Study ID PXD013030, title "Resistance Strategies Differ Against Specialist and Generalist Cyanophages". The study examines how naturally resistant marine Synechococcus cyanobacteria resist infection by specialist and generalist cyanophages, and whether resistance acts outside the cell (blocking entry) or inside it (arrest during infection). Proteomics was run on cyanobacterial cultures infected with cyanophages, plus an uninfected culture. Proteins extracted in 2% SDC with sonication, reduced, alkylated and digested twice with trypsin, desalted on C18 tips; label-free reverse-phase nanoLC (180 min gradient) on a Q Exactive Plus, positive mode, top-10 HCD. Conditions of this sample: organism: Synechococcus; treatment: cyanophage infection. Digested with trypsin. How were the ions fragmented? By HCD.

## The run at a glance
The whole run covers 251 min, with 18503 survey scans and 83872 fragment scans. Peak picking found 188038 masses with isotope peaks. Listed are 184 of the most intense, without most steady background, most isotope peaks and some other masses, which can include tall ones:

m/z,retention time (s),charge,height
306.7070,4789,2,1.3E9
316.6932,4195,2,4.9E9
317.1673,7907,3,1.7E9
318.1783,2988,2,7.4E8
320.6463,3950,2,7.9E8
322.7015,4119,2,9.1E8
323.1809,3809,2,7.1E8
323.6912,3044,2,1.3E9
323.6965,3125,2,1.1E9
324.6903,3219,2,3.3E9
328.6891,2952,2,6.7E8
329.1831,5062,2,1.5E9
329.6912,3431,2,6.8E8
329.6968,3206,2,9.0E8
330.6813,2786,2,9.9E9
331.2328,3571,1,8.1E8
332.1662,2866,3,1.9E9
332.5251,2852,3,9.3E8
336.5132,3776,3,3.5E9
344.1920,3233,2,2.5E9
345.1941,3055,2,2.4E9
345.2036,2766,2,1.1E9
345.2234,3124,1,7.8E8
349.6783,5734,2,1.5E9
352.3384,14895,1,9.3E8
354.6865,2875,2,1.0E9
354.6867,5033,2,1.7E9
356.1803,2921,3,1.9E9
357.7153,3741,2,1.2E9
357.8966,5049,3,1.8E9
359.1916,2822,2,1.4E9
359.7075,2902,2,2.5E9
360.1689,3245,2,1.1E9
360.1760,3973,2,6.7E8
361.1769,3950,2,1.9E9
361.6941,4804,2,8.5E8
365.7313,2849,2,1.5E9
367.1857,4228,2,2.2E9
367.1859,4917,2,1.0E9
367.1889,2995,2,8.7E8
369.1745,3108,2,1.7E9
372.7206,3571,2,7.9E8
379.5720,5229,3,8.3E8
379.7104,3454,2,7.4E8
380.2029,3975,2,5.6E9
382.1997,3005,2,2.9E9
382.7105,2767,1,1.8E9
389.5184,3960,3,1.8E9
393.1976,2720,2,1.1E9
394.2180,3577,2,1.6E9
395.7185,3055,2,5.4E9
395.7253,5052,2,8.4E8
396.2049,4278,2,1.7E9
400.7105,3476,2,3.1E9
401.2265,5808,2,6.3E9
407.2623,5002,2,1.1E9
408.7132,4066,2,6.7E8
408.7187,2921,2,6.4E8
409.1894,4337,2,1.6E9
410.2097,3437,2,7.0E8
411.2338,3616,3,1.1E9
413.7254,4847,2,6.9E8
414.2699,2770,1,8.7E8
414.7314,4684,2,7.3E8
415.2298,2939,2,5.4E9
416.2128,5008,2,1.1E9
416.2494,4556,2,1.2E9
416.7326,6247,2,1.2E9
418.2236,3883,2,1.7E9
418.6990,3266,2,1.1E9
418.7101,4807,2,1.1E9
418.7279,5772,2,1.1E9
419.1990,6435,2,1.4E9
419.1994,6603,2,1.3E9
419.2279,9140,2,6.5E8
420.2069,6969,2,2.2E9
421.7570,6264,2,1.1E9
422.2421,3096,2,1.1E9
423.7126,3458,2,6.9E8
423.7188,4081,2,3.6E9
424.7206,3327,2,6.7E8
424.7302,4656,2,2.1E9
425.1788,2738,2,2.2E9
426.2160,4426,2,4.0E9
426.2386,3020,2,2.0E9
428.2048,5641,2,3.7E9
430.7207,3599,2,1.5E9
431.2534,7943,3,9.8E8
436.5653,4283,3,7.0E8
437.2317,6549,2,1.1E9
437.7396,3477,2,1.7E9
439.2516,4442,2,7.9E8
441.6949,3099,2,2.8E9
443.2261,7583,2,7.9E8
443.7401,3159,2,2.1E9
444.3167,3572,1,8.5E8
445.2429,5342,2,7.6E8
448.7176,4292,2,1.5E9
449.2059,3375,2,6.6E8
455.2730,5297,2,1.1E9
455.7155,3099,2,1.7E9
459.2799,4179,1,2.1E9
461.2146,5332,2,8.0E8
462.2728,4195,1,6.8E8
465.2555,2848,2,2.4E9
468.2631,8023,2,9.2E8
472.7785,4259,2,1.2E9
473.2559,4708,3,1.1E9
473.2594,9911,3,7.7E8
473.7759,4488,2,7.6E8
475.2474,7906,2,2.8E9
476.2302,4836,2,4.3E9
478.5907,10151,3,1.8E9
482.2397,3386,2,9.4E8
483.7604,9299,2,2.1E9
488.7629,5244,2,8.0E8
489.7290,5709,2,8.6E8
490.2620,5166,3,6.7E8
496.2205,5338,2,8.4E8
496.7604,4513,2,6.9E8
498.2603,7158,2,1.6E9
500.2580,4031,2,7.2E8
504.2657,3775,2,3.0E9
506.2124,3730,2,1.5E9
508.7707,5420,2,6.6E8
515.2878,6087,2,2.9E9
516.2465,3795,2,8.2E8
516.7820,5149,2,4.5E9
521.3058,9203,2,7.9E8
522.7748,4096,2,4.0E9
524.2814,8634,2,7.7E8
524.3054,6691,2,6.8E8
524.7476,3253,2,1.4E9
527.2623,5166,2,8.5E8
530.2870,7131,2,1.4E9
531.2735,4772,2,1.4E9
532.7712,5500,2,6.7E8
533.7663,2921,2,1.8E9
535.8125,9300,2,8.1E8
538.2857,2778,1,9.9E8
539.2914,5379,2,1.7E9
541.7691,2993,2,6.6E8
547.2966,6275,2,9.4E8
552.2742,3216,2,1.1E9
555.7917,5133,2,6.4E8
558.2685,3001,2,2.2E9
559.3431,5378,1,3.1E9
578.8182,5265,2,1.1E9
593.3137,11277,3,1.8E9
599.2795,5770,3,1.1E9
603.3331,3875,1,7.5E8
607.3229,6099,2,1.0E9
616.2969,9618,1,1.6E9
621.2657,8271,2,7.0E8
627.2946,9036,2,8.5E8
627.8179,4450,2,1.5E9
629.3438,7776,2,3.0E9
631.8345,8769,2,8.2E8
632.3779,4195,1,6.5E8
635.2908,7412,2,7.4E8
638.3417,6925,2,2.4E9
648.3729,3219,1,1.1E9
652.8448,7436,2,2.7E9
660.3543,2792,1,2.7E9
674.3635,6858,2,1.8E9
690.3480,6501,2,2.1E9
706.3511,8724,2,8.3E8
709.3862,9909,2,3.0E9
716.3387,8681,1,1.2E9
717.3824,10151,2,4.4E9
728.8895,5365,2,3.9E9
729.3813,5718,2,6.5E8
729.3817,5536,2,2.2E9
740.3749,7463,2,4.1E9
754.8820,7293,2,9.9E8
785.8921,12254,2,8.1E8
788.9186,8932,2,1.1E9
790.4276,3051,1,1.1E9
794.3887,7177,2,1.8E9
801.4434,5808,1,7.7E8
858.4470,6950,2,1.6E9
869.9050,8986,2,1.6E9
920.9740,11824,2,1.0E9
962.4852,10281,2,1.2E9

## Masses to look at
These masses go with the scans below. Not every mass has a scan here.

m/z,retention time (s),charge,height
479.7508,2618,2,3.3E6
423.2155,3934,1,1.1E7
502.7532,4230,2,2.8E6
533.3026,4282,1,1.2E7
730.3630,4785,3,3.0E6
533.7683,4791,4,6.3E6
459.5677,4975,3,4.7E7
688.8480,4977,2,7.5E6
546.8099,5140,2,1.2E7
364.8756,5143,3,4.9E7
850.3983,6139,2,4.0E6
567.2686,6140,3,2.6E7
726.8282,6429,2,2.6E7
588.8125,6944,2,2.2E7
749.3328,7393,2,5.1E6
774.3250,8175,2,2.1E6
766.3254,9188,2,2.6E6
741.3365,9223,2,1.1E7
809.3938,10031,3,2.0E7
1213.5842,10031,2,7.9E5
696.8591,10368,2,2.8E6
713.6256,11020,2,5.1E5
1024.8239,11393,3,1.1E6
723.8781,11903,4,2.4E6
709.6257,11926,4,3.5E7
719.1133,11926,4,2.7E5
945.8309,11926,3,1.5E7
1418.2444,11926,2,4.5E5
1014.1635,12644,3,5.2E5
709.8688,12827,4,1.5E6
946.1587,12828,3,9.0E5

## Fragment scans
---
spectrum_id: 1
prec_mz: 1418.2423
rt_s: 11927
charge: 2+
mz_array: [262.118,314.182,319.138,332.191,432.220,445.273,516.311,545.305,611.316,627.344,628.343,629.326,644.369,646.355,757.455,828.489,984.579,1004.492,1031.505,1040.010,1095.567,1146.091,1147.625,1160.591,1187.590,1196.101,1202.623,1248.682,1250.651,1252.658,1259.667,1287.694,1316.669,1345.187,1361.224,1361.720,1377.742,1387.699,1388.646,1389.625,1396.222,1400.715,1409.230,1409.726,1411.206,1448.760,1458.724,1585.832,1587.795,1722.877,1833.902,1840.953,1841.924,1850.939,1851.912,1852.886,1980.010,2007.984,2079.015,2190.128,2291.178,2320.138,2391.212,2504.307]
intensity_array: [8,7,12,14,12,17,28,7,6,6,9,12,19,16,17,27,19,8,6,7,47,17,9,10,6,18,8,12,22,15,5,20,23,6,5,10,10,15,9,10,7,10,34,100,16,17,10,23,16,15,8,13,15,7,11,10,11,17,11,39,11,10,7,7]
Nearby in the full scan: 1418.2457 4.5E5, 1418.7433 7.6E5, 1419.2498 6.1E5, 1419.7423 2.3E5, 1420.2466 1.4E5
Fragment ions:
ion	m/z
y3 +QGK	332.191
y4 +L	445.273
y5 +A	516.311
y6 +Q	644.369
y7 +L	757.455
y8 +A	828.489
y10 +GV	984.579
y11 +Y	1147.625
y12 +T	1248.682
y13 +E	1377.742
y14 +A	1448.760
y15 +H	1585.832
y16 +H	1722.877
y17 +Q	1850.939
y18 +E	1980.010
y20 +PI	2190.128
y20^2+	1095.567
y21 +T	2291.178
y21^2+	1146.091
y22^2+ +L	1202.623
y24^2+ +GL	1287.694
y25^2+ +F	1361.224
b2 +NF	262.118
b3 +G	319.138
b4 +L	432.220
b5 +L	545.305
b6 +T	646.355
b11	1250.651
b12 +H	1387.699
b13 +A	1458.724
b14 +E	1587.795
b16 +TY	1851.912
b18 +GV	2007.984
b18^2+	1004.492
b19 +A	2079.015
b19^2+	1040.010
b21 +LQ	2320.138
b21^2+	1160.591
b22 +A	2391.212
b22^2+	1196.101
b23 +L	2504.307
b23^2+	1252.658
b24^2+ +Q	1316.669
b25^2+ +G	1345.187
y3-H2O	314.182
y6-NH3	627.344
b6-H2O	628.343
b6-NH3	629.326
b16-H2O	1833.902
b19-NH3^2+	1031.505
b22-NH3^2+	1187.590
parent-H2O^2+	1409.230
parent-NH3^2+	1409.726
y25^2+ isotope	1361.720
Proposed sequence: NFGLLTPIEQHHAETYGVALQALQGK
Estimated probability: 99%

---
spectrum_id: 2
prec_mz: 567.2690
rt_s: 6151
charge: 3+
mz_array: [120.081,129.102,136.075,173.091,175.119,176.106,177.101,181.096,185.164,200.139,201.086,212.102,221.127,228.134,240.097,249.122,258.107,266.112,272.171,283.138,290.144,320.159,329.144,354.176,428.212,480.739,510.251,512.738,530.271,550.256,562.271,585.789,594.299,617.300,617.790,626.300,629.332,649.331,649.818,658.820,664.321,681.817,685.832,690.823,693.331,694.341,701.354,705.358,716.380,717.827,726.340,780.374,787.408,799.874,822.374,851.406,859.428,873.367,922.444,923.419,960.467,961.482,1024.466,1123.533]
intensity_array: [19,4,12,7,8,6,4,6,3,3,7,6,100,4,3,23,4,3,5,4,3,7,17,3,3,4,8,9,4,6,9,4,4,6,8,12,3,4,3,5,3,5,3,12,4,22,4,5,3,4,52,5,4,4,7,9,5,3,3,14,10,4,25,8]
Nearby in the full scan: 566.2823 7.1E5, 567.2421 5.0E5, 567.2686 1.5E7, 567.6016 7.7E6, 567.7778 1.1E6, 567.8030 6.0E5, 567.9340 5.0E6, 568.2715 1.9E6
Fragment ions:
ion	m/z
y1 +R	175.119
y5	693.331
y6 +E	822.374
y7 +T	923.419
y8 +T	1024.466
y8^2+	512.738
y9 +V	1123.533
y9^2+	562.271
y10^2+ +Q	626.300
y11^2+ +E	690.823
y12^2+ +A	726.340
y13^2+ +F	799.874
b2 +TF	249.122
b3 +A	320.159
y5-CH4SO	629.332
y7-CH4SO	859.428
y8-CH4SO	960.467
y8-CH4SO^2+	480.739
y9-CH4SO^2+	530.271
y10-CH4SO^2+	594.299
y10-H2O^2+	617.300
y10-NH3^2+	617.790
y11-CH4SO^2+	658.820
y11-H2O^2+	681.817
y12-CH4SO^2+	694.341
y12-NH3^2+	717.827
a2	221.127
int(AE-CO)	173.091
int(QV-CO)	200.139
int(AE)	201.086
int(QV)	228.134
int(EQ-H2O)	240.097
int(EQ)	258.107
int(AEQ)	329.144
int(AEQV)	428.212
immonium F	120.081
Proposed sequence: TFAEQVTTEEM[Oxidation]NKR
Estimated probability: 99%
Probable co-eluting peptide: NPAAMVEVM[Oxidation]R (2+, m/z 567.28): b2 212.102, b3 283.138, b4 354.176, y5 649.331, y6 780.374, y7 851.406, y8 922.444

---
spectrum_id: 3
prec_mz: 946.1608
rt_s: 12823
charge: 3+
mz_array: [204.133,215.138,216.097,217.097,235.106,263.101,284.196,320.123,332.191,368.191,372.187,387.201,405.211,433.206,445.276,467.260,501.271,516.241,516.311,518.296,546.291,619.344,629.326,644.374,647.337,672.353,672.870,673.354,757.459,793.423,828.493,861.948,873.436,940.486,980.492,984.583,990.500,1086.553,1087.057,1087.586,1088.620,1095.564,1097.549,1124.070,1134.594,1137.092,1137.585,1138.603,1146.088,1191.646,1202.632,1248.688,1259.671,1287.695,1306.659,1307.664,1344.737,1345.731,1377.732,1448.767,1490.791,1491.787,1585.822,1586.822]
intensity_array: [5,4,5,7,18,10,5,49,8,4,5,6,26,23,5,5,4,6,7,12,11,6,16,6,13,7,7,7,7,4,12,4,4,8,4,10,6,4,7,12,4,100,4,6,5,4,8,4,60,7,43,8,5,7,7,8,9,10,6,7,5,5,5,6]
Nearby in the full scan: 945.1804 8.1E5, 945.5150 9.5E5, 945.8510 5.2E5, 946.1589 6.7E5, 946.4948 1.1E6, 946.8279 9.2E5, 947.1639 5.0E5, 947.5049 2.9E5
Compared with scan 1, the neutral mass is about 0.99 Da heavier. Recurring here: that scan's y12, y13, y14, y15, y20^2+, y21^2+, y22^2+ and y24^2+. Shifted by that mass: scan 1's b2 to 263.101, b3 to 320.123, b4 to 433.206, b5 to 546.291, b6 to 647.337.
Fragment ions:
ion	m/z
y2 +GK	204.133
y3 +Q	332.191
y4 +L	445.276
y5 +A	516.311
y6 +Q	644.374
y7 +L	757.459
y8 +A	828.493
y10 +GV	984.583
y12 +TY	1248.688
y13 +E	1377.732
y14 +A	1448.767
y15 +H	1585.822
y15^2+	793.423
y16^2+ +H	861.948
y18^2+ +EQ	990.500
y20^2+ +PI	1095.564
y21^2+ +T	1146.088
y22^2+ +L	1202.632
y24^2+ +GL	1287.695
b2 +N[Deamidated]F	263.101
b3 +G	320.123
b4 +L	433.206
b5 +L	546.291
b6 +T	647.337
y20-H2O^2+	1086.553
y20-NH3^2+	1087.057
y21-H2O^2+	1137.092
y21-NH3^2+	1137.585
b6-H2O	629.326
b10-NH3	1097.549
a2	235.106
a4	405.211
a5	518.296
a6	619.344
parent-NH3^3+	940.486
int(LT)	215.138
int(GLL)	284.196
y15 isotope	1586.822
Proposed sequence: N[Deamidated]FGLLTPIEQHHAETYGVALQALQGK
Estimated probability: 98%

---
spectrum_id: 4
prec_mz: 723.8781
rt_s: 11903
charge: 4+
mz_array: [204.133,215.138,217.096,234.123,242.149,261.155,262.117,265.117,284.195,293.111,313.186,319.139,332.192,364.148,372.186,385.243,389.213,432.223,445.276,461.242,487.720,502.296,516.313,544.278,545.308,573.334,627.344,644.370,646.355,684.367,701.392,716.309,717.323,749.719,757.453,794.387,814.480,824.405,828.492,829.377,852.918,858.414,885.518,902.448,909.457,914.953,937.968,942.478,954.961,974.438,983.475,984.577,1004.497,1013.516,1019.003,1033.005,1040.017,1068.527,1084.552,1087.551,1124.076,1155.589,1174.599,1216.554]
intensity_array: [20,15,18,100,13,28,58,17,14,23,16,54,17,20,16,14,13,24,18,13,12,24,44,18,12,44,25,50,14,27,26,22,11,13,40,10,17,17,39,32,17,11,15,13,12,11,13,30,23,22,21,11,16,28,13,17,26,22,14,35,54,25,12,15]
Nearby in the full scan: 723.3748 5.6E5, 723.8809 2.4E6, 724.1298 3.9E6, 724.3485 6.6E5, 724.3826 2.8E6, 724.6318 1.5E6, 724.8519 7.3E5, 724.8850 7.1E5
Fragment ions:
ion	m/z
y2 +GK	204.133
y3 +Q	332.192
y4 +L	445.276
y5 +A	516.313
y6 +Q	644.370
y7 +L	757.453
y8 +A	828.492
y10 +GV	984.577
y18^2+	1019.003
y20^2+ +PI	1124.076
y20^3+	749.719
y21^2+ +T	1174.599
b2 +NF	262.117
b3 +G	319.139
b4 +L	432.223
b5 +L	545.308
b6 +T	646.355
b16^2+	954.961
b17^2+ +G	983.475
b18^2+ +V	1033.005
b19^2+ +A	1068.527
y6-NH3	627.344
a2	234.123
int(LT)	215.138
int(LQ)	242.149
int(TY)	265.117
int(GLL)	284.195
int(ALQ)	313.186
int(GLLT)	385.243
Proposed sequence: NFGLLTPIEQH[Carbamidomethyl]HAETYGVALQALQGK
Estimated probability: 25%
Not ruled out: NFGLLTPIEQHH[Carbamidomethyl]AETYGVALQALQGK (25%); NFGLLTPIE[Carbamidomethyl]QHHAETYGVALQALQGK (5%); NFGLLTPIEQHHAE[Carbamidomethyl]TYGVALQALQGK (5%)
The doubt is over which residue is modified.

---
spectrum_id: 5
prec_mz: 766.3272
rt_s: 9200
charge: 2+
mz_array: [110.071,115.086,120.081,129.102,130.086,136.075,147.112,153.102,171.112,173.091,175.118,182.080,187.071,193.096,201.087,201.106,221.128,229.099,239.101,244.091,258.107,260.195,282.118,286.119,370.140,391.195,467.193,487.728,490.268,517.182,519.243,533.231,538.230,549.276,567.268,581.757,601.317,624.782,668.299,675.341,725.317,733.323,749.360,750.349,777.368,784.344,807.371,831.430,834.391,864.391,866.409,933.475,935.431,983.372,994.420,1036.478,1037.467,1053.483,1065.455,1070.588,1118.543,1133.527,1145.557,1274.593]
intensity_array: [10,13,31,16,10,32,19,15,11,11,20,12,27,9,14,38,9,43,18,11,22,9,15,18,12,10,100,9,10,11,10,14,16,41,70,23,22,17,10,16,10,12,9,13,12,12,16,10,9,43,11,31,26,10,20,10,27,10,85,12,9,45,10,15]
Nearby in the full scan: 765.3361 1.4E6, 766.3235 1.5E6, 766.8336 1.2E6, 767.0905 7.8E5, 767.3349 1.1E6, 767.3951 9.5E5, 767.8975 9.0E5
Fragment ions:
ion	m/z
y1 +Y	182.080
y2 +G	239.101
y3 +M	370.140
y4 +P	467.193
y5 +A	538.230
y9	983.372
b3 +SGH	282.118
b6 +PGL	549.276
b8 +PM	777.368
b9 +G	834.391
b10 +C[Carbamidomethyl]	994.420
b11 +A	1065.455
b11^2+	533.231
b12^2+ +P	581.757
a11	1037.467
int(PMG)	286.119
immonium H	110.071
immonium Y	136.075
Proposed sequence: SGHPGLPMGC[Carbamidomethyl]APMGY
Estimated probability: 99%

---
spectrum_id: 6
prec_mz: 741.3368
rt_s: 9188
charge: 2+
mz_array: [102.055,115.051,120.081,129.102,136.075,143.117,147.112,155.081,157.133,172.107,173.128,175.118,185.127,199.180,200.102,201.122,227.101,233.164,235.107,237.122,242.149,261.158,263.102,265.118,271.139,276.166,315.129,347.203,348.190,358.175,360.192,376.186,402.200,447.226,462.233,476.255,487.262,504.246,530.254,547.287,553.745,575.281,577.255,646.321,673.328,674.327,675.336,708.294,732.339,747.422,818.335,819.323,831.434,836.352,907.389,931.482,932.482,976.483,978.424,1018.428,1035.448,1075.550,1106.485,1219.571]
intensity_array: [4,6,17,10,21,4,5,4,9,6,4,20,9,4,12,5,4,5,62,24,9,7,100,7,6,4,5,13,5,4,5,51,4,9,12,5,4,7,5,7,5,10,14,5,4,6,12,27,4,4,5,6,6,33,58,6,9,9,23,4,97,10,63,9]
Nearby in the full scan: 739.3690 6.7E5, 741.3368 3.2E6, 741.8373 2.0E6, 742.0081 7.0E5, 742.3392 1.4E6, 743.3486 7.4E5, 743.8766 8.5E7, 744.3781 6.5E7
Fragment ions:
ion	m/z
y1 +R	175.118
y2 +T	276.166
y3 +A	347.203
y4 +D	462.233
y5 +D	577.255
y6 +M	708.294
y7 +Q	836.352
y8 +A	907.389
y9 +A	978.424
y10 +G	1035.448
y11 +A	1106.485
y11^2+	553.745
y12 +L	1219.571
b2 +DF	263.102
b3 +L	376.186
b4 +A	447.226
b5 +G	504.246
b6 +A	575.281
b7 +A	646.321
y7-H2O	818.335
y7-NH3	819.323
y10-NH3	1018.428
b3-H2O	358.175
a2	235.107
a3	348.190
a6	547.287
int(LA-CO)	157.133
int(AQ-CO)	172.107
int(LA)	185.127
int(AQ)	200.102
int(FL-CO)	233.164
int(LAG)	242.149
int(FL)	261.158
int(AAQ)	271.139
immonium F	120.081
Proposed sequence: DFLAGAAQMDDATR
Estimated probability: 99%

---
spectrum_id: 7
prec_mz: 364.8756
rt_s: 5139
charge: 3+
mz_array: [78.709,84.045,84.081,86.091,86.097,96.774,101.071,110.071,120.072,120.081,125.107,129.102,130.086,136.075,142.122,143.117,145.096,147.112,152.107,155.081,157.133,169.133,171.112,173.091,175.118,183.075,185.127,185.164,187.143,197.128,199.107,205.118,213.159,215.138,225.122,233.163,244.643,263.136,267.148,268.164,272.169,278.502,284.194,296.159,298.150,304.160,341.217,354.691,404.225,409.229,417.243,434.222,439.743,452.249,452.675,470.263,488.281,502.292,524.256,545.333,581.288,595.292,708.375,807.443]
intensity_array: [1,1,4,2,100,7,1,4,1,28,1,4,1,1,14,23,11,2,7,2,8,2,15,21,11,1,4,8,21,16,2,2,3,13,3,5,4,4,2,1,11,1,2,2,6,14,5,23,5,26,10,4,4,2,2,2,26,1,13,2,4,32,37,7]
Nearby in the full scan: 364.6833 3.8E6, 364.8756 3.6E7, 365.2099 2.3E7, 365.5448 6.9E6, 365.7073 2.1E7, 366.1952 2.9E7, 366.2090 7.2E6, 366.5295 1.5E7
Fragment ions:
ion	m/z
y1 +R	175.118
y2 +P	272.169
y3 +H	409.229
y3^2+	205.118
y4 +D	524.256
y5 +A	595.292
y5^2+	298.150
y6 +L	708.375
y6^2+	354.691
y7 +V	807.443
y7^2+	404.225
y8^2+ +A	439.743
b2 +LT	215.138
b2-H2O	197.128
b3-H2O	268.164
a2	187.143
int(AV-CO)	143.117
int(TA-CO)	145.096
int(TA-H2O)	155.081
int(LA-CO)	157.133
int(AV)	171.112
int(TA)	173.091
int(LA)	185.127
int(VL-CO)	185.164
int(VL)	213.159
int(AVL)	284.194
immonium L/I	86.097
immonium H	110.071
Proposed sequence: LTAVLADHPR
Estimated probability: 99%

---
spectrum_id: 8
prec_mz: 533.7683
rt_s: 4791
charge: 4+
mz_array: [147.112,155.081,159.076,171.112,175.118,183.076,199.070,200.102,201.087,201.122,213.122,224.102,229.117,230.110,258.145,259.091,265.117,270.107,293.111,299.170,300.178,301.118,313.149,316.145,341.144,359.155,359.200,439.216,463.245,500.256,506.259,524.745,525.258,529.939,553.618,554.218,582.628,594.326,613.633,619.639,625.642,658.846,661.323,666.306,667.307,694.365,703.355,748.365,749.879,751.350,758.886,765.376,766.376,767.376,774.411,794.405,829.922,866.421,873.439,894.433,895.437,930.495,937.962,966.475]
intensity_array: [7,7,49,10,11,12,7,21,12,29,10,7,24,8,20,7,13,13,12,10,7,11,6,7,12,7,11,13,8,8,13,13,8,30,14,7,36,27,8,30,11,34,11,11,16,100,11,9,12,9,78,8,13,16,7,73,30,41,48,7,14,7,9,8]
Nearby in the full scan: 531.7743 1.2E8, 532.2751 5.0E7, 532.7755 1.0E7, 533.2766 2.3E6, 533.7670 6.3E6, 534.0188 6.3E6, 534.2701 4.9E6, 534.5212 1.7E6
Fragment ions:
ion	m/z
y1 +R	175.118
y3 +PS	359.200
y9	930.495
y11^2+ +TR	594.326
y12^2+ +E	658.846
y13^2+ +A	694.365
y13^3+	463.245
y14^2+ +E	758.886
y14^3+	506.259
y15^2+ +A	794.405
y15^3+	529.939
y16^2+ +A	829.922
y16^3+	553.618
y17^2+ +S	873.439
y17^3+	582.628
y18^2+ +E	937.962
y18^3+	625.642
b2 +SA	159.076
b3 +V	258.145
y14-H2O^2+	749.879
int(AV)	171.112
int(AE-H2O)	183.076
int(AE)	201.087
int(VE-CO)	201.122
int(VE)	229.117
int(SAA)	230.110
int(ESAA)	359.155
Proposed sequence: SAVESAAEAETRPSTSAKPSR
Estimated probability: 99%

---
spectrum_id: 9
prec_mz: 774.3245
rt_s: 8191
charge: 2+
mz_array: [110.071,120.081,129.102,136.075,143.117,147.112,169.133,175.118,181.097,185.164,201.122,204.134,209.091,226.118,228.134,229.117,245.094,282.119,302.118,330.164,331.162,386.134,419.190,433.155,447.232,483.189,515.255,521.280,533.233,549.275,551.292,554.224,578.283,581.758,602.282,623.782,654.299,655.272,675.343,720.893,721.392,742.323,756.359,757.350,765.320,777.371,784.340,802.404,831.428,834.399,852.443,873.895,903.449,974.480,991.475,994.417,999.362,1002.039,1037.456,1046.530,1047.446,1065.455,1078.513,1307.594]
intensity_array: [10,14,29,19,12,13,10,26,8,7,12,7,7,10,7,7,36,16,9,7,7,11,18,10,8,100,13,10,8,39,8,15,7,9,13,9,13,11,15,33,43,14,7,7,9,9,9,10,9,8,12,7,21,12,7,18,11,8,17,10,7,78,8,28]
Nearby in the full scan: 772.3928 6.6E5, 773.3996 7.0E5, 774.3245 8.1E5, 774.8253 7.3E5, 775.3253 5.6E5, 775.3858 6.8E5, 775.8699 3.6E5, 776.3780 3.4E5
Compared with scan 5, the neutral mass is about 15.99 Da heavier. Recurring here: that scan's b3, b6, b8, b9, b10, b11, b11^2+ and b12^2+. Shifted by that mass: that scan's y3 to 386.134, y4 to 483.189, y5 to 554.224, y9 to 999.362.
Fragment ions:
ion	m/z
y3 +M[Oxidation]GY	386.134
y4 +P	483.189
y5 +A	554.224
y9	999.362
b3 +SGH	282.119
b6 +PGL	549.275
b8 +PM	777.371
b9 +G	834.399
b10 +C[Carbamidomethyl]	994.417
b11 +A	1065.455
b11^2+	533.233
b12^2+ +P	581.758
b13^2+ +M[Oxidation]	655.272
y4-CH4SO	419.190
b11-H2O	1047.446
a6	521.280
a11	1037.456
parent-CH4SO^2+	742.323
parent-H2O^2+	765.320
int(PM[Oxidation]G)	302.118
immonium H	110.071
immonium Y	136.075
Proposed sequence: SGHPGLPMGC[Carbamidomethyl]APM[Oxidation]GY
Estimated probability: 99%

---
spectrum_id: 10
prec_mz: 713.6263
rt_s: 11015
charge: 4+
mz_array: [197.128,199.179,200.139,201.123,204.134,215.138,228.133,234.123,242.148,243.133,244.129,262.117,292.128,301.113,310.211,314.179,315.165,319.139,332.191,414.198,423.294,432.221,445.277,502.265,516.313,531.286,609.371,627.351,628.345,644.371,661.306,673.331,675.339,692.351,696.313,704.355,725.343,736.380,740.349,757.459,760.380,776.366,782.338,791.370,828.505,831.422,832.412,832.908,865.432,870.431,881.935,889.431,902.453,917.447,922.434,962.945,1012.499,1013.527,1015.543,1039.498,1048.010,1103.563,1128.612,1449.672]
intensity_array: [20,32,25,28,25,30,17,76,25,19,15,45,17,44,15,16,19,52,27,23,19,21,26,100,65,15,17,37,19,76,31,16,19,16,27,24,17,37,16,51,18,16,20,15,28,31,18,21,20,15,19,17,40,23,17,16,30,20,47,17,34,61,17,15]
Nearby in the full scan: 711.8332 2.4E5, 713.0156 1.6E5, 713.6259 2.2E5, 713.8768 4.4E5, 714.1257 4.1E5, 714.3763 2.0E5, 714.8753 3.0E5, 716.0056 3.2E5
Fragment ions:
ion	m/z
y2 +GK	204.134
y3 +Q	332.191
y4 +L	445.277
y5 +A	516.313
y6 +Q	644.371
y7 +L	757.459
y8 +A	828.505
y20^2+	1103.563
b2 +NF	262.117
b3 +G	319.139
b4 +L	432.221
b17^2+	962.945
b18^2+ +V	1012.499
b18^3+	675.339
b19^2+ +A	1048.010
b25^3+	902.453
y3-NH3	315.165
y6-NH3	627.351
y6-NH3^2+	314.179
y17-NH3^2+	917.447
b6-H2O	628.345
b19-NH3^2+	1039.498
a2	234.123
int(LT-H2O)	197.128
int(LT)	215.138
int(GVA)	228.133
int(LQ)	242.148
int(IE)	243.133
Proposed sequence: NFGLLTP[Oxidation]IEQHHAETYGVALQALQGK
Estimated probability: 30%
Not ruled out: NFGLLTPIEQHH[Oxidation]AETYGVALQALQGK (20%); NFGLLTPIEQH[Oxidation]HAETYGVALQALQGK (20%)
The doubt is over which residue is modified.

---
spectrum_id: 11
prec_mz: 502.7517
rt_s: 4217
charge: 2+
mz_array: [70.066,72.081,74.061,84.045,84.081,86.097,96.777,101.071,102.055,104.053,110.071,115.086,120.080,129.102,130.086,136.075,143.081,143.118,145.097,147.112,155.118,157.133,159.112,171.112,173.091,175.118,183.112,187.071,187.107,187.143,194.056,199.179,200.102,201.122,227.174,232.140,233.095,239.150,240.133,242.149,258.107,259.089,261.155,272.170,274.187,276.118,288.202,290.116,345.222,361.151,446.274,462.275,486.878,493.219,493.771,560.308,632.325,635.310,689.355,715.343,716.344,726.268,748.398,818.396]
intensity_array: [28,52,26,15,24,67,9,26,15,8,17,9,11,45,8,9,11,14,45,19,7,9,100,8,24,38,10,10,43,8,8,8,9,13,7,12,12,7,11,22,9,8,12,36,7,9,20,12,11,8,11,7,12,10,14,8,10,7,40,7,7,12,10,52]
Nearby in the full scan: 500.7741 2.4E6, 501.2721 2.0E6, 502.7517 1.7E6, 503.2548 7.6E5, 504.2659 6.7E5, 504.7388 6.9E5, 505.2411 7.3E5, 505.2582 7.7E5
Fragment ions:
ion	m/z
y1 +R	175.118
y2 +G	232.140
y3 +L	345.222
y4 +T	446.274
y7 +GGE	689.355
y8 +E	818.396
b2 +SV	187.107
a2	159.112
immonium V	72.081
immonium T	74.061
immonium E-H2O	84.045
immonium L/I	86.097
immonium E	102.055
Proposed sequence: SVEGGETLGR
Estimated probability: 99%

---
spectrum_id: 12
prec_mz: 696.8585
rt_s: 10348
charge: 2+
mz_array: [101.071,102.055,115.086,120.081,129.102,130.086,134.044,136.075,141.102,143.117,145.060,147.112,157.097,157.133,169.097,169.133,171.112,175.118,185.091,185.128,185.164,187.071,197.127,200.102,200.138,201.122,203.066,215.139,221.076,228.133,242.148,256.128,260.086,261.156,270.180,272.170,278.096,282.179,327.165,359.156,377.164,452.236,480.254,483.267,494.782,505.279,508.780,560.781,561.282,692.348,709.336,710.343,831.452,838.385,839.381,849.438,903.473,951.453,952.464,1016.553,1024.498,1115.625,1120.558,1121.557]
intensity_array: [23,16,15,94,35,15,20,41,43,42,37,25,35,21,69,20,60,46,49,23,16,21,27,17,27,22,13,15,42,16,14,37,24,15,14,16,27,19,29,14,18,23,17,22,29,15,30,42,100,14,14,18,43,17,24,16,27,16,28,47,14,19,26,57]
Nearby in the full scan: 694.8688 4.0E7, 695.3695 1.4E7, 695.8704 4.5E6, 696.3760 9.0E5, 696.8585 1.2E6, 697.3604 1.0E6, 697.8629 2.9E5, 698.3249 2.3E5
Fragment ions:
ion	m/z
y1 +D	134.044
y2 +S	221.076
y3 +G	278.096
y4 +V	377.164
b2 +SP	185.091
b3 +A	256.128
b4 +A	327.165
b9	903.473
b9^2+	452.236
b10 +L	1016.553
b10^2+	508.780
b11 +V	1115.625
y2-H2O	203.066
y3-H2O	260.086
y4-H2O	359.156
y11-NH3	1120.558
y11-NH3^2+	560.781
a2	157.097
a3	228.133
int(AAG)	200.102
int(LVG)	270.180
int(PFFL)	505.279
immonium F	120.081
Proposed sequence: SPAAGKPFFLVGSD
Estimated probability: 99%

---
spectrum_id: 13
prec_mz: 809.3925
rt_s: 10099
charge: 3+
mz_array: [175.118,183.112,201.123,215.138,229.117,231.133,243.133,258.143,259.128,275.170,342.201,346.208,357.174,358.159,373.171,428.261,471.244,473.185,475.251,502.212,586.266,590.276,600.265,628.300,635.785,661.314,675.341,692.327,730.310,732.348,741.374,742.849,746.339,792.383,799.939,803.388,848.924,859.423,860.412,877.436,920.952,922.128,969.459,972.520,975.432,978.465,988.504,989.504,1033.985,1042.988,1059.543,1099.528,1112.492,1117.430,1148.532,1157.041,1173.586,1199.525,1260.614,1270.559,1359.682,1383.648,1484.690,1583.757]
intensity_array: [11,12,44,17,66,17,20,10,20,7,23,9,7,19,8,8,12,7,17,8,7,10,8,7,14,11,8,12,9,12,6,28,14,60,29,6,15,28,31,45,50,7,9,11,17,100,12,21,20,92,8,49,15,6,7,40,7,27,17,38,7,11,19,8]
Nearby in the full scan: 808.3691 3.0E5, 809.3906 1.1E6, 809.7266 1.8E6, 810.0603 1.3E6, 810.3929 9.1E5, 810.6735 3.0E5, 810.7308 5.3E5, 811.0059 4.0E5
Fragment ions:
ion	m/z
y2 +QK	275.170
y3 +A	346.208
y4 +E	475.251
y5 +D	590.276
y6 +A	661.314
y7 +A	732.348
y8 +A	803.388
y9 +G	860.412
y10 +D	975.432
y11 +H	1112.492
y12 +S	1199.525
y12^2+	600.265
y13 +A	1270.559
y13^2+	635.785
y14 +I	1383.648
y14^2+	692.327
y15 +T	1484.690
y15^2+	742.849
y16 +V	1583.757
y16^2+	792.383
y17^2+ +I	848.924
y18^2+ +G	877.436
y19^2+ +S	920.952
y20^2+ +D	978.465
y21^2+ +E	1042.988
y22^2+ +I	1099.528
y23^2+ +D	1157.041
b2 +ID	229.117
b3 +I	342.201
b4 +E	471.244
b5 +D	586.266
y2-NH3	258.143
y20-H2O^2+	969.459
y21-H2O^2+	1033.985
y23-NH3^2+	1148.532
a2	201.123
int(TI)	215.138
int(IE)	243.133
int(DIE)	358.159
int(DSGI)	373.171
int(DIED)	473.185
Proposed sequence: IDIEDSGIVTIASHDGAAADEAQK
Estimated probability: 99%

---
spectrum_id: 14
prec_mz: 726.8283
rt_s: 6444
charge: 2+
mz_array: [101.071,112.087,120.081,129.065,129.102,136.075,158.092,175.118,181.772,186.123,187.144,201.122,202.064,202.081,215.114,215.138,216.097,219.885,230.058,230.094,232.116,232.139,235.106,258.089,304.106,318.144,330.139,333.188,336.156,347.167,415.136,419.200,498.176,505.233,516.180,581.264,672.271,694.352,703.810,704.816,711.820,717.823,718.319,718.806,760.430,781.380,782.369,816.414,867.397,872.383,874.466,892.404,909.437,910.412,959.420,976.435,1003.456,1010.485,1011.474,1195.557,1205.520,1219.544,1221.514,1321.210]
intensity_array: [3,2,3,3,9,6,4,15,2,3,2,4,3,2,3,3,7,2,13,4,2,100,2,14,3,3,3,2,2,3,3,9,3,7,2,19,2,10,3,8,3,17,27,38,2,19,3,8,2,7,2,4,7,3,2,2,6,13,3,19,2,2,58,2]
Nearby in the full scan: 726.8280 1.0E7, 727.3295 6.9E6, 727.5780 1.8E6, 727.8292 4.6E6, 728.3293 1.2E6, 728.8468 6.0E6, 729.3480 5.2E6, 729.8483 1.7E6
Fragment ions: -
Proposed sequence: no peptide assigned

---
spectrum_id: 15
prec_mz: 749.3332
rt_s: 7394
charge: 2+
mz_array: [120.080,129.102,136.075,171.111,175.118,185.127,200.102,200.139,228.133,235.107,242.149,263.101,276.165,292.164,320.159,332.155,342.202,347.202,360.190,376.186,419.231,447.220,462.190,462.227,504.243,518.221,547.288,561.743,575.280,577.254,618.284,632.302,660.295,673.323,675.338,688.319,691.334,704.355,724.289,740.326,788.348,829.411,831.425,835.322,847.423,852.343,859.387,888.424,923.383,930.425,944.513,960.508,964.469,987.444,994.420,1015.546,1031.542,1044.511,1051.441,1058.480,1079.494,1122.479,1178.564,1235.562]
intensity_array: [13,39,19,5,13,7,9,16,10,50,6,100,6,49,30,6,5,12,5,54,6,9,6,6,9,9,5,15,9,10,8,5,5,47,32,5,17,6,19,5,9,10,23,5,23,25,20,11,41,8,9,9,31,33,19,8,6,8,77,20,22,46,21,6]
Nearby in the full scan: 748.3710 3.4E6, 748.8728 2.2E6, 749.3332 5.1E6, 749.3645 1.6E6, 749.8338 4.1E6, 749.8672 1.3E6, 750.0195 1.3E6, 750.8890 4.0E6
Compared with scan 6, the neutral mass is about 15.99 Da heavier. Recurring here: scan 6's b4, b5, b6, y1, y2, y3, y4 and y5. Shifted by that mass: that scan's y6 to 724.289, y7 to 852.343, y8 to 923.383, y9 to 994.420, y10 to 1051.441.
Fragment ions:
ion	m/z
y1 +R	175.118
y2 +T	276.165
y3 +A	347.202
y4 +D	462.227
y5 +D	577.254
y6 +M[Oxidation]	724.289
y7 +Q	852.343
y8 +A	923.383
y8^2+	462.190
y9 +A	994.420
y10 +G	1051.441
y11 +A	1122.479
y11^2+	561.743
y12 +L	1235.562
y12^2+	618.284
b2 +DF	263.101
b3 +L	376.186
b4 +A	447.220
b5 +G	504.243
b6 +A	575.280
y6-CH4SO	660.295
y7-CH4SO	788.348
y7-NH3	835.322
y8-CH4SO	859.387
y9-CH4SO	930.425
y10-CH4SO	987.444
y11-CH4SO	1058.480
a2	235.107
a6	547.288
parent-H2O^2+	740.326
int(LA)	185.127
int(AQ)	200.102
int(LAG)	242.149
immonium F	120.080
Proposed sequence: DFLAGAAQM[Oxidation]DDATR
Estimated probability: 99%

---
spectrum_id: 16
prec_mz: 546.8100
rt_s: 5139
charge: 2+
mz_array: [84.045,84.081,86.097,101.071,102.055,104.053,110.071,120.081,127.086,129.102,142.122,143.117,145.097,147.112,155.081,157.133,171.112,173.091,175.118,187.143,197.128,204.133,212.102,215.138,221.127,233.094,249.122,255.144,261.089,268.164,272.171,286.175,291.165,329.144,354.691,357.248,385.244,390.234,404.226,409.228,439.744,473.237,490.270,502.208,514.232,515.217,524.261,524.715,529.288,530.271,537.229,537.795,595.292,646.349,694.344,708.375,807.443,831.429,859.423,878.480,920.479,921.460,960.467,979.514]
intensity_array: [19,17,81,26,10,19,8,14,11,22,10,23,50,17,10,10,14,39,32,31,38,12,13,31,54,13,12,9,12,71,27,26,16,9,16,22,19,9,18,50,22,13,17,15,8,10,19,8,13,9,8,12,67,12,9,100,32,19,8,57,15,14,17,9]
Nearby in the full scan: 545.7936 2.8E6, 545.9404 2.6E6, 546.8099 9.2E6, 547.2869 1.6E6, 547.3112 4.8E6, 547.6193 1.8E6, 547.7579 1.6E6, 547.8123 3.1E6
The same neutral mass as scan 7, in a different charge state and at about the same time. The peaks in common include that scan's y2, y3, y5, y6, y6^2+, y7, y7^2+ and y8^2+.
Fragment ions:
ion	m/z
y1 +R	175.118
y2 +P	272.171
y3 +H	409.228
y5 +AD	595.292
y6 +L	708.375
y6^2+	354.691
y7 +V	807.443
y7^2+	404.226
y8 +A	878.480
y8^2+	439.744
y9^2+ +T	490.270
b2 +LT	215.138
b3 +A	286.175
b4 +V	385.244
y2-NH3	255.144
b2-H2O	197.128
b3-H2O	268.164
a2	187.143
a4	357.248
int(AV-CO)	143.117
int(TA-CO)	145.097
int(TA-H2O)	155.081
int(AV)	171.112
int(TA)	173.091
immonium L/I	86.097
immonium H	110.071
Proposed sequence: LTAVLADHPR
Estimated probability: 99%

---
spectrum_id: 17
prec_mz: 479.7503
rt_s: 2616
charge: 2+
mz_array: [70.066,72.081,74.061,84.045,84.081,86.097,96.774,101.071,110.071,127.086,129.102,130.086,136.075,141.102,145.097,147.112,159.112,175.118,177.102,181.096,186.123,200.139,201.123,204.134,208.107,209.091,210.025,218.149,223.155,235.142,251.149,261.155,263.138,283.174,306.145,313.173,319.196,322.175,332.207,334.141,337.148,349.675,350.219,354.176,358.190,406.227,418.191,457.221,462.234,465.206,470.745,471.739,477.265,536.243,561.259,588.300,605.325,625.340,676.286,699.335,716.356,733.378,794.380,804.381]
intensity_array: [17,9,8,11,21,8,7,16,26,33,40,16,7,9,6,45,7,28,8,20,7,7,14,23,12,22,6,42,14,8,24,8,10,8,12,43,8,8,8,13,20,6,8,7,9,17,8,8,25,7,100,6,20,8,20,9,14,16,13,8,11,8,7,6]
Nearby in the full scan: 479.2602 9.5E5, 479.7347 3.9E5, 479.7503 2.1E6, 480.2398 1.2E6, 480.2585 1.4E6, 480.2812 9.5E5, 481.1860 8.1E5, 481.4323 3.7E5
Fragment ions:
ion	m/z
y1 +K	147.112
y2 +A	218.149
y3 +T	319.196
y4 +S	406.227
y5 +A	477.265
y6 +Q	605.325
y7 +Q	733.378
b3 +QPQ	354.176
y1-H2O	129.102
y1-NH3	130.086
y2-H2O	200.139
y2-NH3	201.123
y6-NH3	588.300
y7-NH3	716.356
y7-H2O^2+	358.190
b2-H2O	208.107
b2-NH3	209.091
b3-NH3	337.148
b4-NH3	465.206
b5-NH3	536.243
b8-H2O	794.380
a1	101.071
parent-H2O^2+	470.745
immonium P	70.066
immonium T	74.061
immonium Q-NH3	84.045
immonium K-NH3	84.081
Proposed sequence: QPQQASTAK
Estimated probability: 99%

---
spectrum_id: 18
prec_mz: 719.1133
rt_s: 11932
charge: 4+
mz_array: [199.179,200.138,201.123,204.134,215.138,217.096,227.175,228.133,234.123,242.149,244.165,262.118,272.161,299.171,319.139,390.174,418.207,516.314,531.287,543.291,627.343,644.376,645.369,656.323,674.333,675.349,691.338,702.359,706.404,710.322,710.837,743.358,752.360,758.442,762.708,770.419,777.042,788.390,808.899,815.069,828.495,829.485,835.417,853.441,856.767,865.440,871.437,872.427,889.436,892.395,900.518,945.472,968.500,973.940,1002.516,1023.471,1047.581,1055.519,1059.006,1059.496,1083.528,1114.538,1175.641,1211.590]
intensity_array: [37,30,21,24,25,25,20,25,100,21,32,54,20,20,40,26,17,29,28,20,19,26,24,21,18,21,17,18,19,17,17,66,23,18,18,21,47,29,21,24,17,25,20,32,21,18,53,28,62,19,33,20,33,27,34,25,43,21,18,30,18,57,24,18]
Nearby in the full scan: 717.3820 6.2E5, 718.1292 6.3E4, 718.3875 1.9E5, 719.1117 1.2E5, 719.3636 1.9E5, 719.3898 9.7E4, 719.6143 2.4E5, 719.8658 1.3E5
Fragment ions:
ion	m/z
y2 +GK	204.134
y5 +ALQ	516.314
y6 +Q	644.376
y8 +AL	828.495
y20^2+	1114.538
y20^3+	743.358
y21^3+ +T	777.042
y24^3+ +GLL	871.437
b2 +NF	262.118
b3 +G	319.139
b17^2+	973.940
b18^2+ +V	1023.471
b19^2+ +A	1059.006
y6-NH3	627.343
y16-NH3^2+	872.427
b9-NH3	968.500
a2	234.123
int(GVA)	228.133
int(LQG)	299.171
Proposed sequence: NFGLLTPIEQHHAETYGVALQALQGK with a potassium ion in place of a proton (+37.956 Da) (unlocalised)
Estimated probability: 40%

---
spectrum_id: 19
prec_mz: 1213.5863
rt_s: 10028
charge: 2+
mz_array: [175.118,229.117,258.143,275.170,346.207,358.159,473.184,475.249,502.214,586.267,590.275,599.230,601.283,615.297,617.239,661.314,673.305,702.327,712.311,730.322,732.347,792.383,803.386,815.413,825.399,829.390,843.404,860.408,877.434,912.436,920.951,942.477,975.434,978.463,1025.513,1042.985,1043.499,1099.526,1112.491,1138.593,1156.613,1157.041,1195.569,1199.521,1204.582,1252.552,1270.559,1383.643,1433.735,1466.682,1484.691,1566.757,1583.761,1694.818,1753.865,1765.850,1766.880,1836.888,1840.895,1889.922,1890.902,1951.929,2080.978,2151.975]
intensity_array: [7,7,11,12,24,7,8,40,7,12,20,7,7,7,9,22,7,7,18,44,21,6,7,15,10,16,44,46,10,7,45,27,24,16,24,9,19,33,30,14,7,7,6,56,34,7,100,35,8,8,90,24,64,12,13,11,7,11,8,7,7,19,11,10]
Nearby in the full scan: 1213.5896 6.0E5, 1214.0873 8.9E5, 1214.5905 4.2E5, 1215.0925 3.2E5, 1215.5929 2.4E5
Same neutral mass as scan 13, in a different charge state. Recurring here: scan 13's y16, y16^2+, y18^2+, y19^2+, y20^2+, y21^2+, y22^2+ and y23^2+.
Fragment ions:
ion	m/z
y2 +QK	275.170
y3 +A	346.207
y4 +E	475.249
y5 +D	590.275
y6 +A	661.314
y7 +A	732.347
y8 +A	803.386
y9 +G	860.408
y10 +D	975.434
y11 +H	1112.491
y12 +S	1199.521
y13 +A	1270.559
y14 +I	1383.643
y15 +T	1484.691
y16 +V	1583.761
y16^2+	792.383
y18 +GI	1753.865
y18^2+	877.434
y19 +S	1840.895
y19^2+	920.951
y20^2+ +D	978.463
y21^2+ +E	1042.985
y22^2+ +I	1099.526
y23^2+ +D	1157.041
b2 +ID	229.117
b5 +IED	586.267
b6 +S	673.305
b7 +G	730.322
b8 +I	843.404
b9 +V	942.477
b11 +TI	1156.613
b15	1566.757
b17 +GA	1694.818
b18 +A	1765.850
b19 +A	1836.888
b20 +D	1951.929
y2-NH3	258.143
y13-H2O	1252.552
y15-H2O	1466.682
y19-NH3^2+	912.436
b7-H2O	712.311
b8-H2O	825.399
b10-H2O	1025.513
b11-H2O	1138.593
a7	702.327
a8	815.413
parent-H2O^2+	1204.582
int(DIE)	358.159
int(DIED)	473.184
Proposed sequence: IDIEDSGIVTIASHDGAAADEAQK
Estimated probability: 99%

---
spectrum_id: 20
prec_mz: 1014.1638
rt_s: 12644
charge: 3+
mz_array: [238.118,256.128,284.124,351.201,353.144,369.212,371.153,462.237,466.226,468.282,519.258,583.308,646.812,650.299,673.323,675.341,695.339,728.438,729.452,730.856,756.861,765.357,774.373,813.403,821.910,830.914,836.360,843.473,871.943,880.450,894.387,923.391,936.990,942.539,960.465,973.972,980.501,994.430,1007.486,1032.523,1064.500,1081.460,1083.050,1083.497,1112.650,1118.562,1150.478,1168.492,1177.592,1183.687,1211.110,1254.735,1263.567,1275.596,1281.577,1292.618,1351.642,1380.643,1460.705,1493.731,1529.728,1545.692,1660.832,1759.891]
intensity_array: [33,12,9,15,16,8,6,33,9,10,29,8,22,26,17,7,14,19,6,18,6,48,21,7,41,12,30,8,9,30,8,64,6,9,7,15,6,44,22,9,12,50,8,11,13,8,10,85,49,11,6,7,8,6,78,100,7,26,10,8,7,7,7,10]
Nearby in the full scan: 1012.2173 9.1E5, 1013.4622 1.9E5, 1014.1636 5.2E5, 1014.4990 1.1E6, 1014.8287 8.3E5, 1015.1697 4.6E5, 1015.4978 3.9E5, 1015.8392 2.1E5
Fragment ions:
ion	m/z
y4	462.237
y5 +G	519.258
y6 +M	650.299
y8 +AD	836.360
y9 +S	923.391
y10 +A	994.430
y11 +S	1081.460
y12 +S	1168.492
y13 +I	1281.577
y14 +V	1380.643
y15 +L	1493.731
b10	1007.486
b11 +G	1064.500
b12 +L	1177.592
b13 +D	1292.618
b13^2+	646.812
b14^2+ +P	695.339
b15 +A	1460.705
b15^2+	730.856
b16^2+ +S	774.373
b17 +L	1660.832
b17^2+	830.914
b18 +V	1759.891
b18^2+	880.450
b19^2+ +I	936.990
b20^2+ +S	980.501
y12-H2O	1150.478
y13-H2O	1263.567
b13-NH3	1275.596
b16-H2O	1529.728
b17-H2O^2+	821.910
b18-NH3^2+	871.943
int(PAS-H2O)	238.118
int(PAS)	256.128
int(DPA)	284.124
int(PASL)	369.212
int(DPAS)	371.153
int(PASLV)	468.282
Proposed sequence: SAVANAEHNLGLDPASLVISSASADMGPSMK
Estimated probability: 99%

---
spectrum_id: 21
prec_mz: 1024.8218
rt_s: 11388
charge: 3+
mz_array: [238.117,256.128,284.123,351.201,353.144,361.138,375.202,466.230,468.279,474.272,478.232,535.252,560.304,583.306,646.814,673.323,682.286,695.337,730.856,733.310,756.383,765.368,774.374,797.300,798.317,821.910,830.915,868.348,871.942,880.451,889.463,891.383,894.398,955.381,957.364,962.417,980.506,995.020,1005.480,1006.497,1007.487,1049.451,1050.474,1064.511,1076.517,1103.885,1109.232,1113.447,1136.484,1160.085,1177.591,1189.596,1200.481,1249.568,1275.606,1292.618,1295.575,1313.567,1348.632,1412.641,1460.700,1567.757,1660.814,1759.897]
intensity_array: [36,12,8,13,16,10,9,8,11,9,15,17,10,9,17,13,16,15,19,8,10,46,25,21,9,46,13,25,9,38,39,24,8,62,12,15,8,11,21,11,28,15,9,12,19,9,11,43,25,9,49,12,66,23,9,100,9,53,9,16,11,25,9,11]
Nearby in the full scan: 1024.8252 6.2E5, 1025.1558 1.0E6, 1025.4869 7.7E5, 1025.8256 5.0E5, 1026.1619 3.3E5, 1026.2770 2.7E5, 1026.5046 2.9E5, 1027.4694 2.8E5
Compared with scan 20, this peptide measures about 31.97 Da heavier. Recurring here: scan 20's b15, b15^2+, b16^2+, b17, b17^2+, b18, b18^2+ and b20^2+. Moved by the same mass: scan 20's y6 to 682.286, y8 to 868.348, y9 to 955.381, y11 to 1113.447, y12 to 1200.481.
Fragment ions:
ion	m/z
y4	478.232
y5 +G	535.252
y6 +M[Oxidation]	682.286
y8 +AD	868.348
y9 +S	955.381
y11 +SA	1113.447
y12 +S	1200.481
y13 +I	1313.567
y14 +V	1412.641
b9	894.398
b10 +L	1007.487
b11 +G	1064.511
b12 +L	1177.591
b13 +D	1292.618
b13^2+	646.814
b14^2+ +P	695.337
b15 +A	1460.700
b15^2+	730.856
b16^2+ +S	774.374
b17 +L	1660.814
b17^2+	830.915
b18 +V	1759.897
b18^2+	880.451
b20^2+ +IS	980.506
y9-CH4SO	891.383
y10-CH4SO	962.417
y11-CH4SO	1049.451
y12-CH4SO	1136.484
y13-CH4SO	1249.568
y14-CH4SO	1348.632
b16-H2O^2+	765.368
b17-H2O^2+	821.910
b18-NH3^2+	871.942
int(PAS-H2O)	238.117
int(PAS)	256.128
int(DPA)	284.123
int(PASLV)	468.279
Proposed sequence: SAVANAEHNLGLDPASLVISSASADM[Oxidation]GPSM[Oxidation]K
Estimated probability: 99%

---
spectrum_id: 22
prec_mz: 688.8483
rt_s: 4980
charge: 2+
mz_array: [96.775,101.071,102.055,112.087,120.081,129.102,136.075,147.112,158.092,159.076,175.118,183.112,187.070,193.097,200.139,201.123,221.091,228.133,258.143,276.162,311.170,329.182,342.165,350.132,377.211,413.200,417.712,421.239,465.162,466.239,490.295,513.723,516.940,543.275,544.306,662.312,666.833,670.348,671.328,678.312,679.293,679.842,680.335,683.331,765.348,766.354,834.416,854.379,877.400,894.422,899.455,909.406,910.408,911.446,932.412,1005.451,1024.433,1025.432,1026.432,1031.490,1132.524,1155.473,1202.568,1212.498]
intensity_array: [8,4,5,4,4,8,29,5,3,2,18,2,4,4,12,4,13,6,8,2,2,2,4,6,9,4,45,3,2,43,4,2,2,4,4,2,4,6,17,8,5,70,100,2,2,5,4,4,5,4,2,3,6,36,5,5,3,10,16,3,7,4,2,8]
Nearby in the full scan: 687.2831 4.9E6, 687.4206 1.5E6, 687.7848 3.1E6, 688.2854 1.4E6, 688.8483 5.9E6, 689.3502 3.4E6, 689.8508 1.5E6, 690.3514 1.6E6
Fragment ions:
ion	m/z
y1 +R	175.118
y4 +YAG	466.239
y6 +PD	678.312
y7 +R	834.416
y7^2+	417.712
b2 +QV	228.133
b3 +T	329.182
b5 +VD	543.275
b8 +RPD	911.446
b11 +YAG	1202.568
y1-NH3	158.092
y8-NH3	932.412
y9-NH3	1031.490
y10-NH3	1132.524
b3-H2O	311.170
b8-NH3	894.422
a1	101.071
a2	200.139
parent-H2O^2+	679.842
parent-NH3^2+	680.335
int(VT-H2O)	183.112
int(VT)	201.123
int(DYA)	350.132
immonium R-NH3	112.087
immonium Y	136.075
Proposed sequence: QVTVDRPDYAGR
Estimated probability: 99%

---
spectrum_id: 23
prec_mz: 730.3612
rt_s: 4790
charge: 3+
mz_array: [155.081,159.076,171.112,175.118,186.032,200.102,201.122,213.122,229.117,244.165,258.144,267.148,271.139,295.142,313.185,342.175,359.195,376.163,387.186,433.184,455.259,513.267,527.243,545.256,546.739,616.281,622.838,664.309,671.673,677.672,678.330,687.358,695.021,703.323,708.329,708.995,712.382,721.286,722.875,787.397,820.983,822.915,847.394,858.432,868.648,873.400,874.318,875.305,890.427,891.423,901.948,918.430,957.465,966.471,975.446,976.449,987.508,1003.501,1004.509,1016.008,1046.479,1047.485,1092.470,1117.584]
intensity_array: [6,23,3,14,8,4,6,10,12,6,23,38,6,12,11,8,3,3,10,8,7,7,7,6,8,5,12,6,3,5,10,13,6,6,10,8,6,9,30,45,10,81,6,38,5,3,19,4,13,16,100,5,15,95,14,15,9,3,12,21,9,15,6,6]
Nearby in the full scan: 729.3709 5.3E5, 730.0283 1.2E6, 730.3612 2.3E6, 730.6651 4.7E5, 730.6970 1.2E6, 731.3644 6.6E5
Against scan 8, this peptide measures about 57.02 Da heavier. Shared peaks include scan 8's b2, b3 and y1. Shifted by that mass, divided by the ion's charge: scan 8's y9 to 987.508, y11^2+ to 622.838, y12^2+ to 687.358, y13^2+ to 722.875, y14^2+ to 787.397.
Fragment ions:
ion	m/z
y1 +R	175.118
y9	987.508
y11^2+ +TR	622.838
y12^2+ +E	687.358
y13^2+ +A	722.875
y14^2+ +E	787.397
y15^2+ +A	822.915
y16^2+ +A	858.432
y17^2+ +S	901.948
y18^2+ +E	966.471
y19^2+ +V	1016.008
y19^3+	677.672
b2 +SA	159.076
b3 +V	258.144
b4 +E	387.186
b6 +SA	545.256
y3-NH3	342.175
y18-H2O^2+	957.465
b6-H2O	527.243
int(AV)	171.112
int(VE-CO)	201.122
int(VE)	229.117
Proposed sequence: SAVESAAEAETRPSTSAK[Carbamidomethyl]PSR
Estimated probability: 65%

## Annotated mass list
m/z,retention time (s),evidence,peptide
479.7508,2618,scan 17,QPQQASTAK
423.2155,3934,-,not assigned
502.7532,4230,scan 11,SVEGGETLGR
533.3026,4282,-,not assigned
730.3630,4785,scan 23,SAVESAAEAETRPSTSAK[Carbamidomethyl]PSR (uncertain)
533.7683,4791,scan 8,SAVESAAEAETRPSTSAKPSR
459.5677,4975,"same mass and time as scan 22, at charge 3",QVTVDRPDYAGR
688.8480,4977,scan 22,QVTVDRPDYAGR
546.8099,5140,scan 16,LTAVLADHPR
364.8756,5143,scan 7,LTAVLADHPR
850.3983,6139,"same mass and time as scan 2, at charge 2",TFAEQVTTEEM[Oxidation]NKR
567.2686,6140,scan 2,TFAEQVTTEEM[Oxidation]NKR
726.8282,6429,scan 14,not assigned
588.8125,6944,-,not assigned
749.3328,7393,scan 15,DFLAGAAQM[Oxidation]DDATR
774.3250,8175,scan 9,SGHPGLPMGC[Carbamidomethyl]APM[Oxidation]GY
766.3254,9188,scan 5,SGHPGLPMGC[Carbamidomethyl]APMGY
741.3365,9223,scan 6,DFLAGAAQMDDATR
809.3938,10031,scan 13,IDIEDSGIVTIASHDGAAADEAQK
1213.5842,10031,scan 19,IDIEDSGIVTIASHDGAAADEAQK
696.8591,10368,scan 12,SPAAGKPFFLVGSD
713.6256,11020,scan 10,NFGLLTP[Oxidation]IEQHHAETYGVALQALQGK (only a guess)
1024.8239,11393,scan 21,SAVANAEHNLGLDPASLVISSASADM[Oxidation]GPSM[Oxidation]K
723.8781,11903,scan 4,NFGLLTPIEQH[Carbamidomethyl]HAETYGVALQALQGK (only a guess)
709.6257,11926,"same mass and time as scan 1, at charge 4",NFGLLTPIEQHHAETYGVALQALQGK
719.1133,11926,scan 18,NFGLLTPIEQHHAETYGVALQALQGK with a potassium ion in place of a proton (+37.956 Da); the site is not settled (only a guess)
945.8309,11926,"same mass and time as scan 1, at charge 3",NFGLLTPIEQHHAETYGVALQALQGK
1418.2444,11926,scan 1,NFGLLTPIEQHHAETYGVALQALQGK
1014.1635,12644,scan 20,SAVANAEHNLGLDPASLVISSASADMGPSMK
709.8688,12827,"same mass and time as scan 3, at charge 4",N[Deamidated]FGLLTPIEQHHAETYGVALQALQGK
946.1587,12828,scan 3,N[Deamidated]FGLLTPIEQHHAETYGVALQALQGK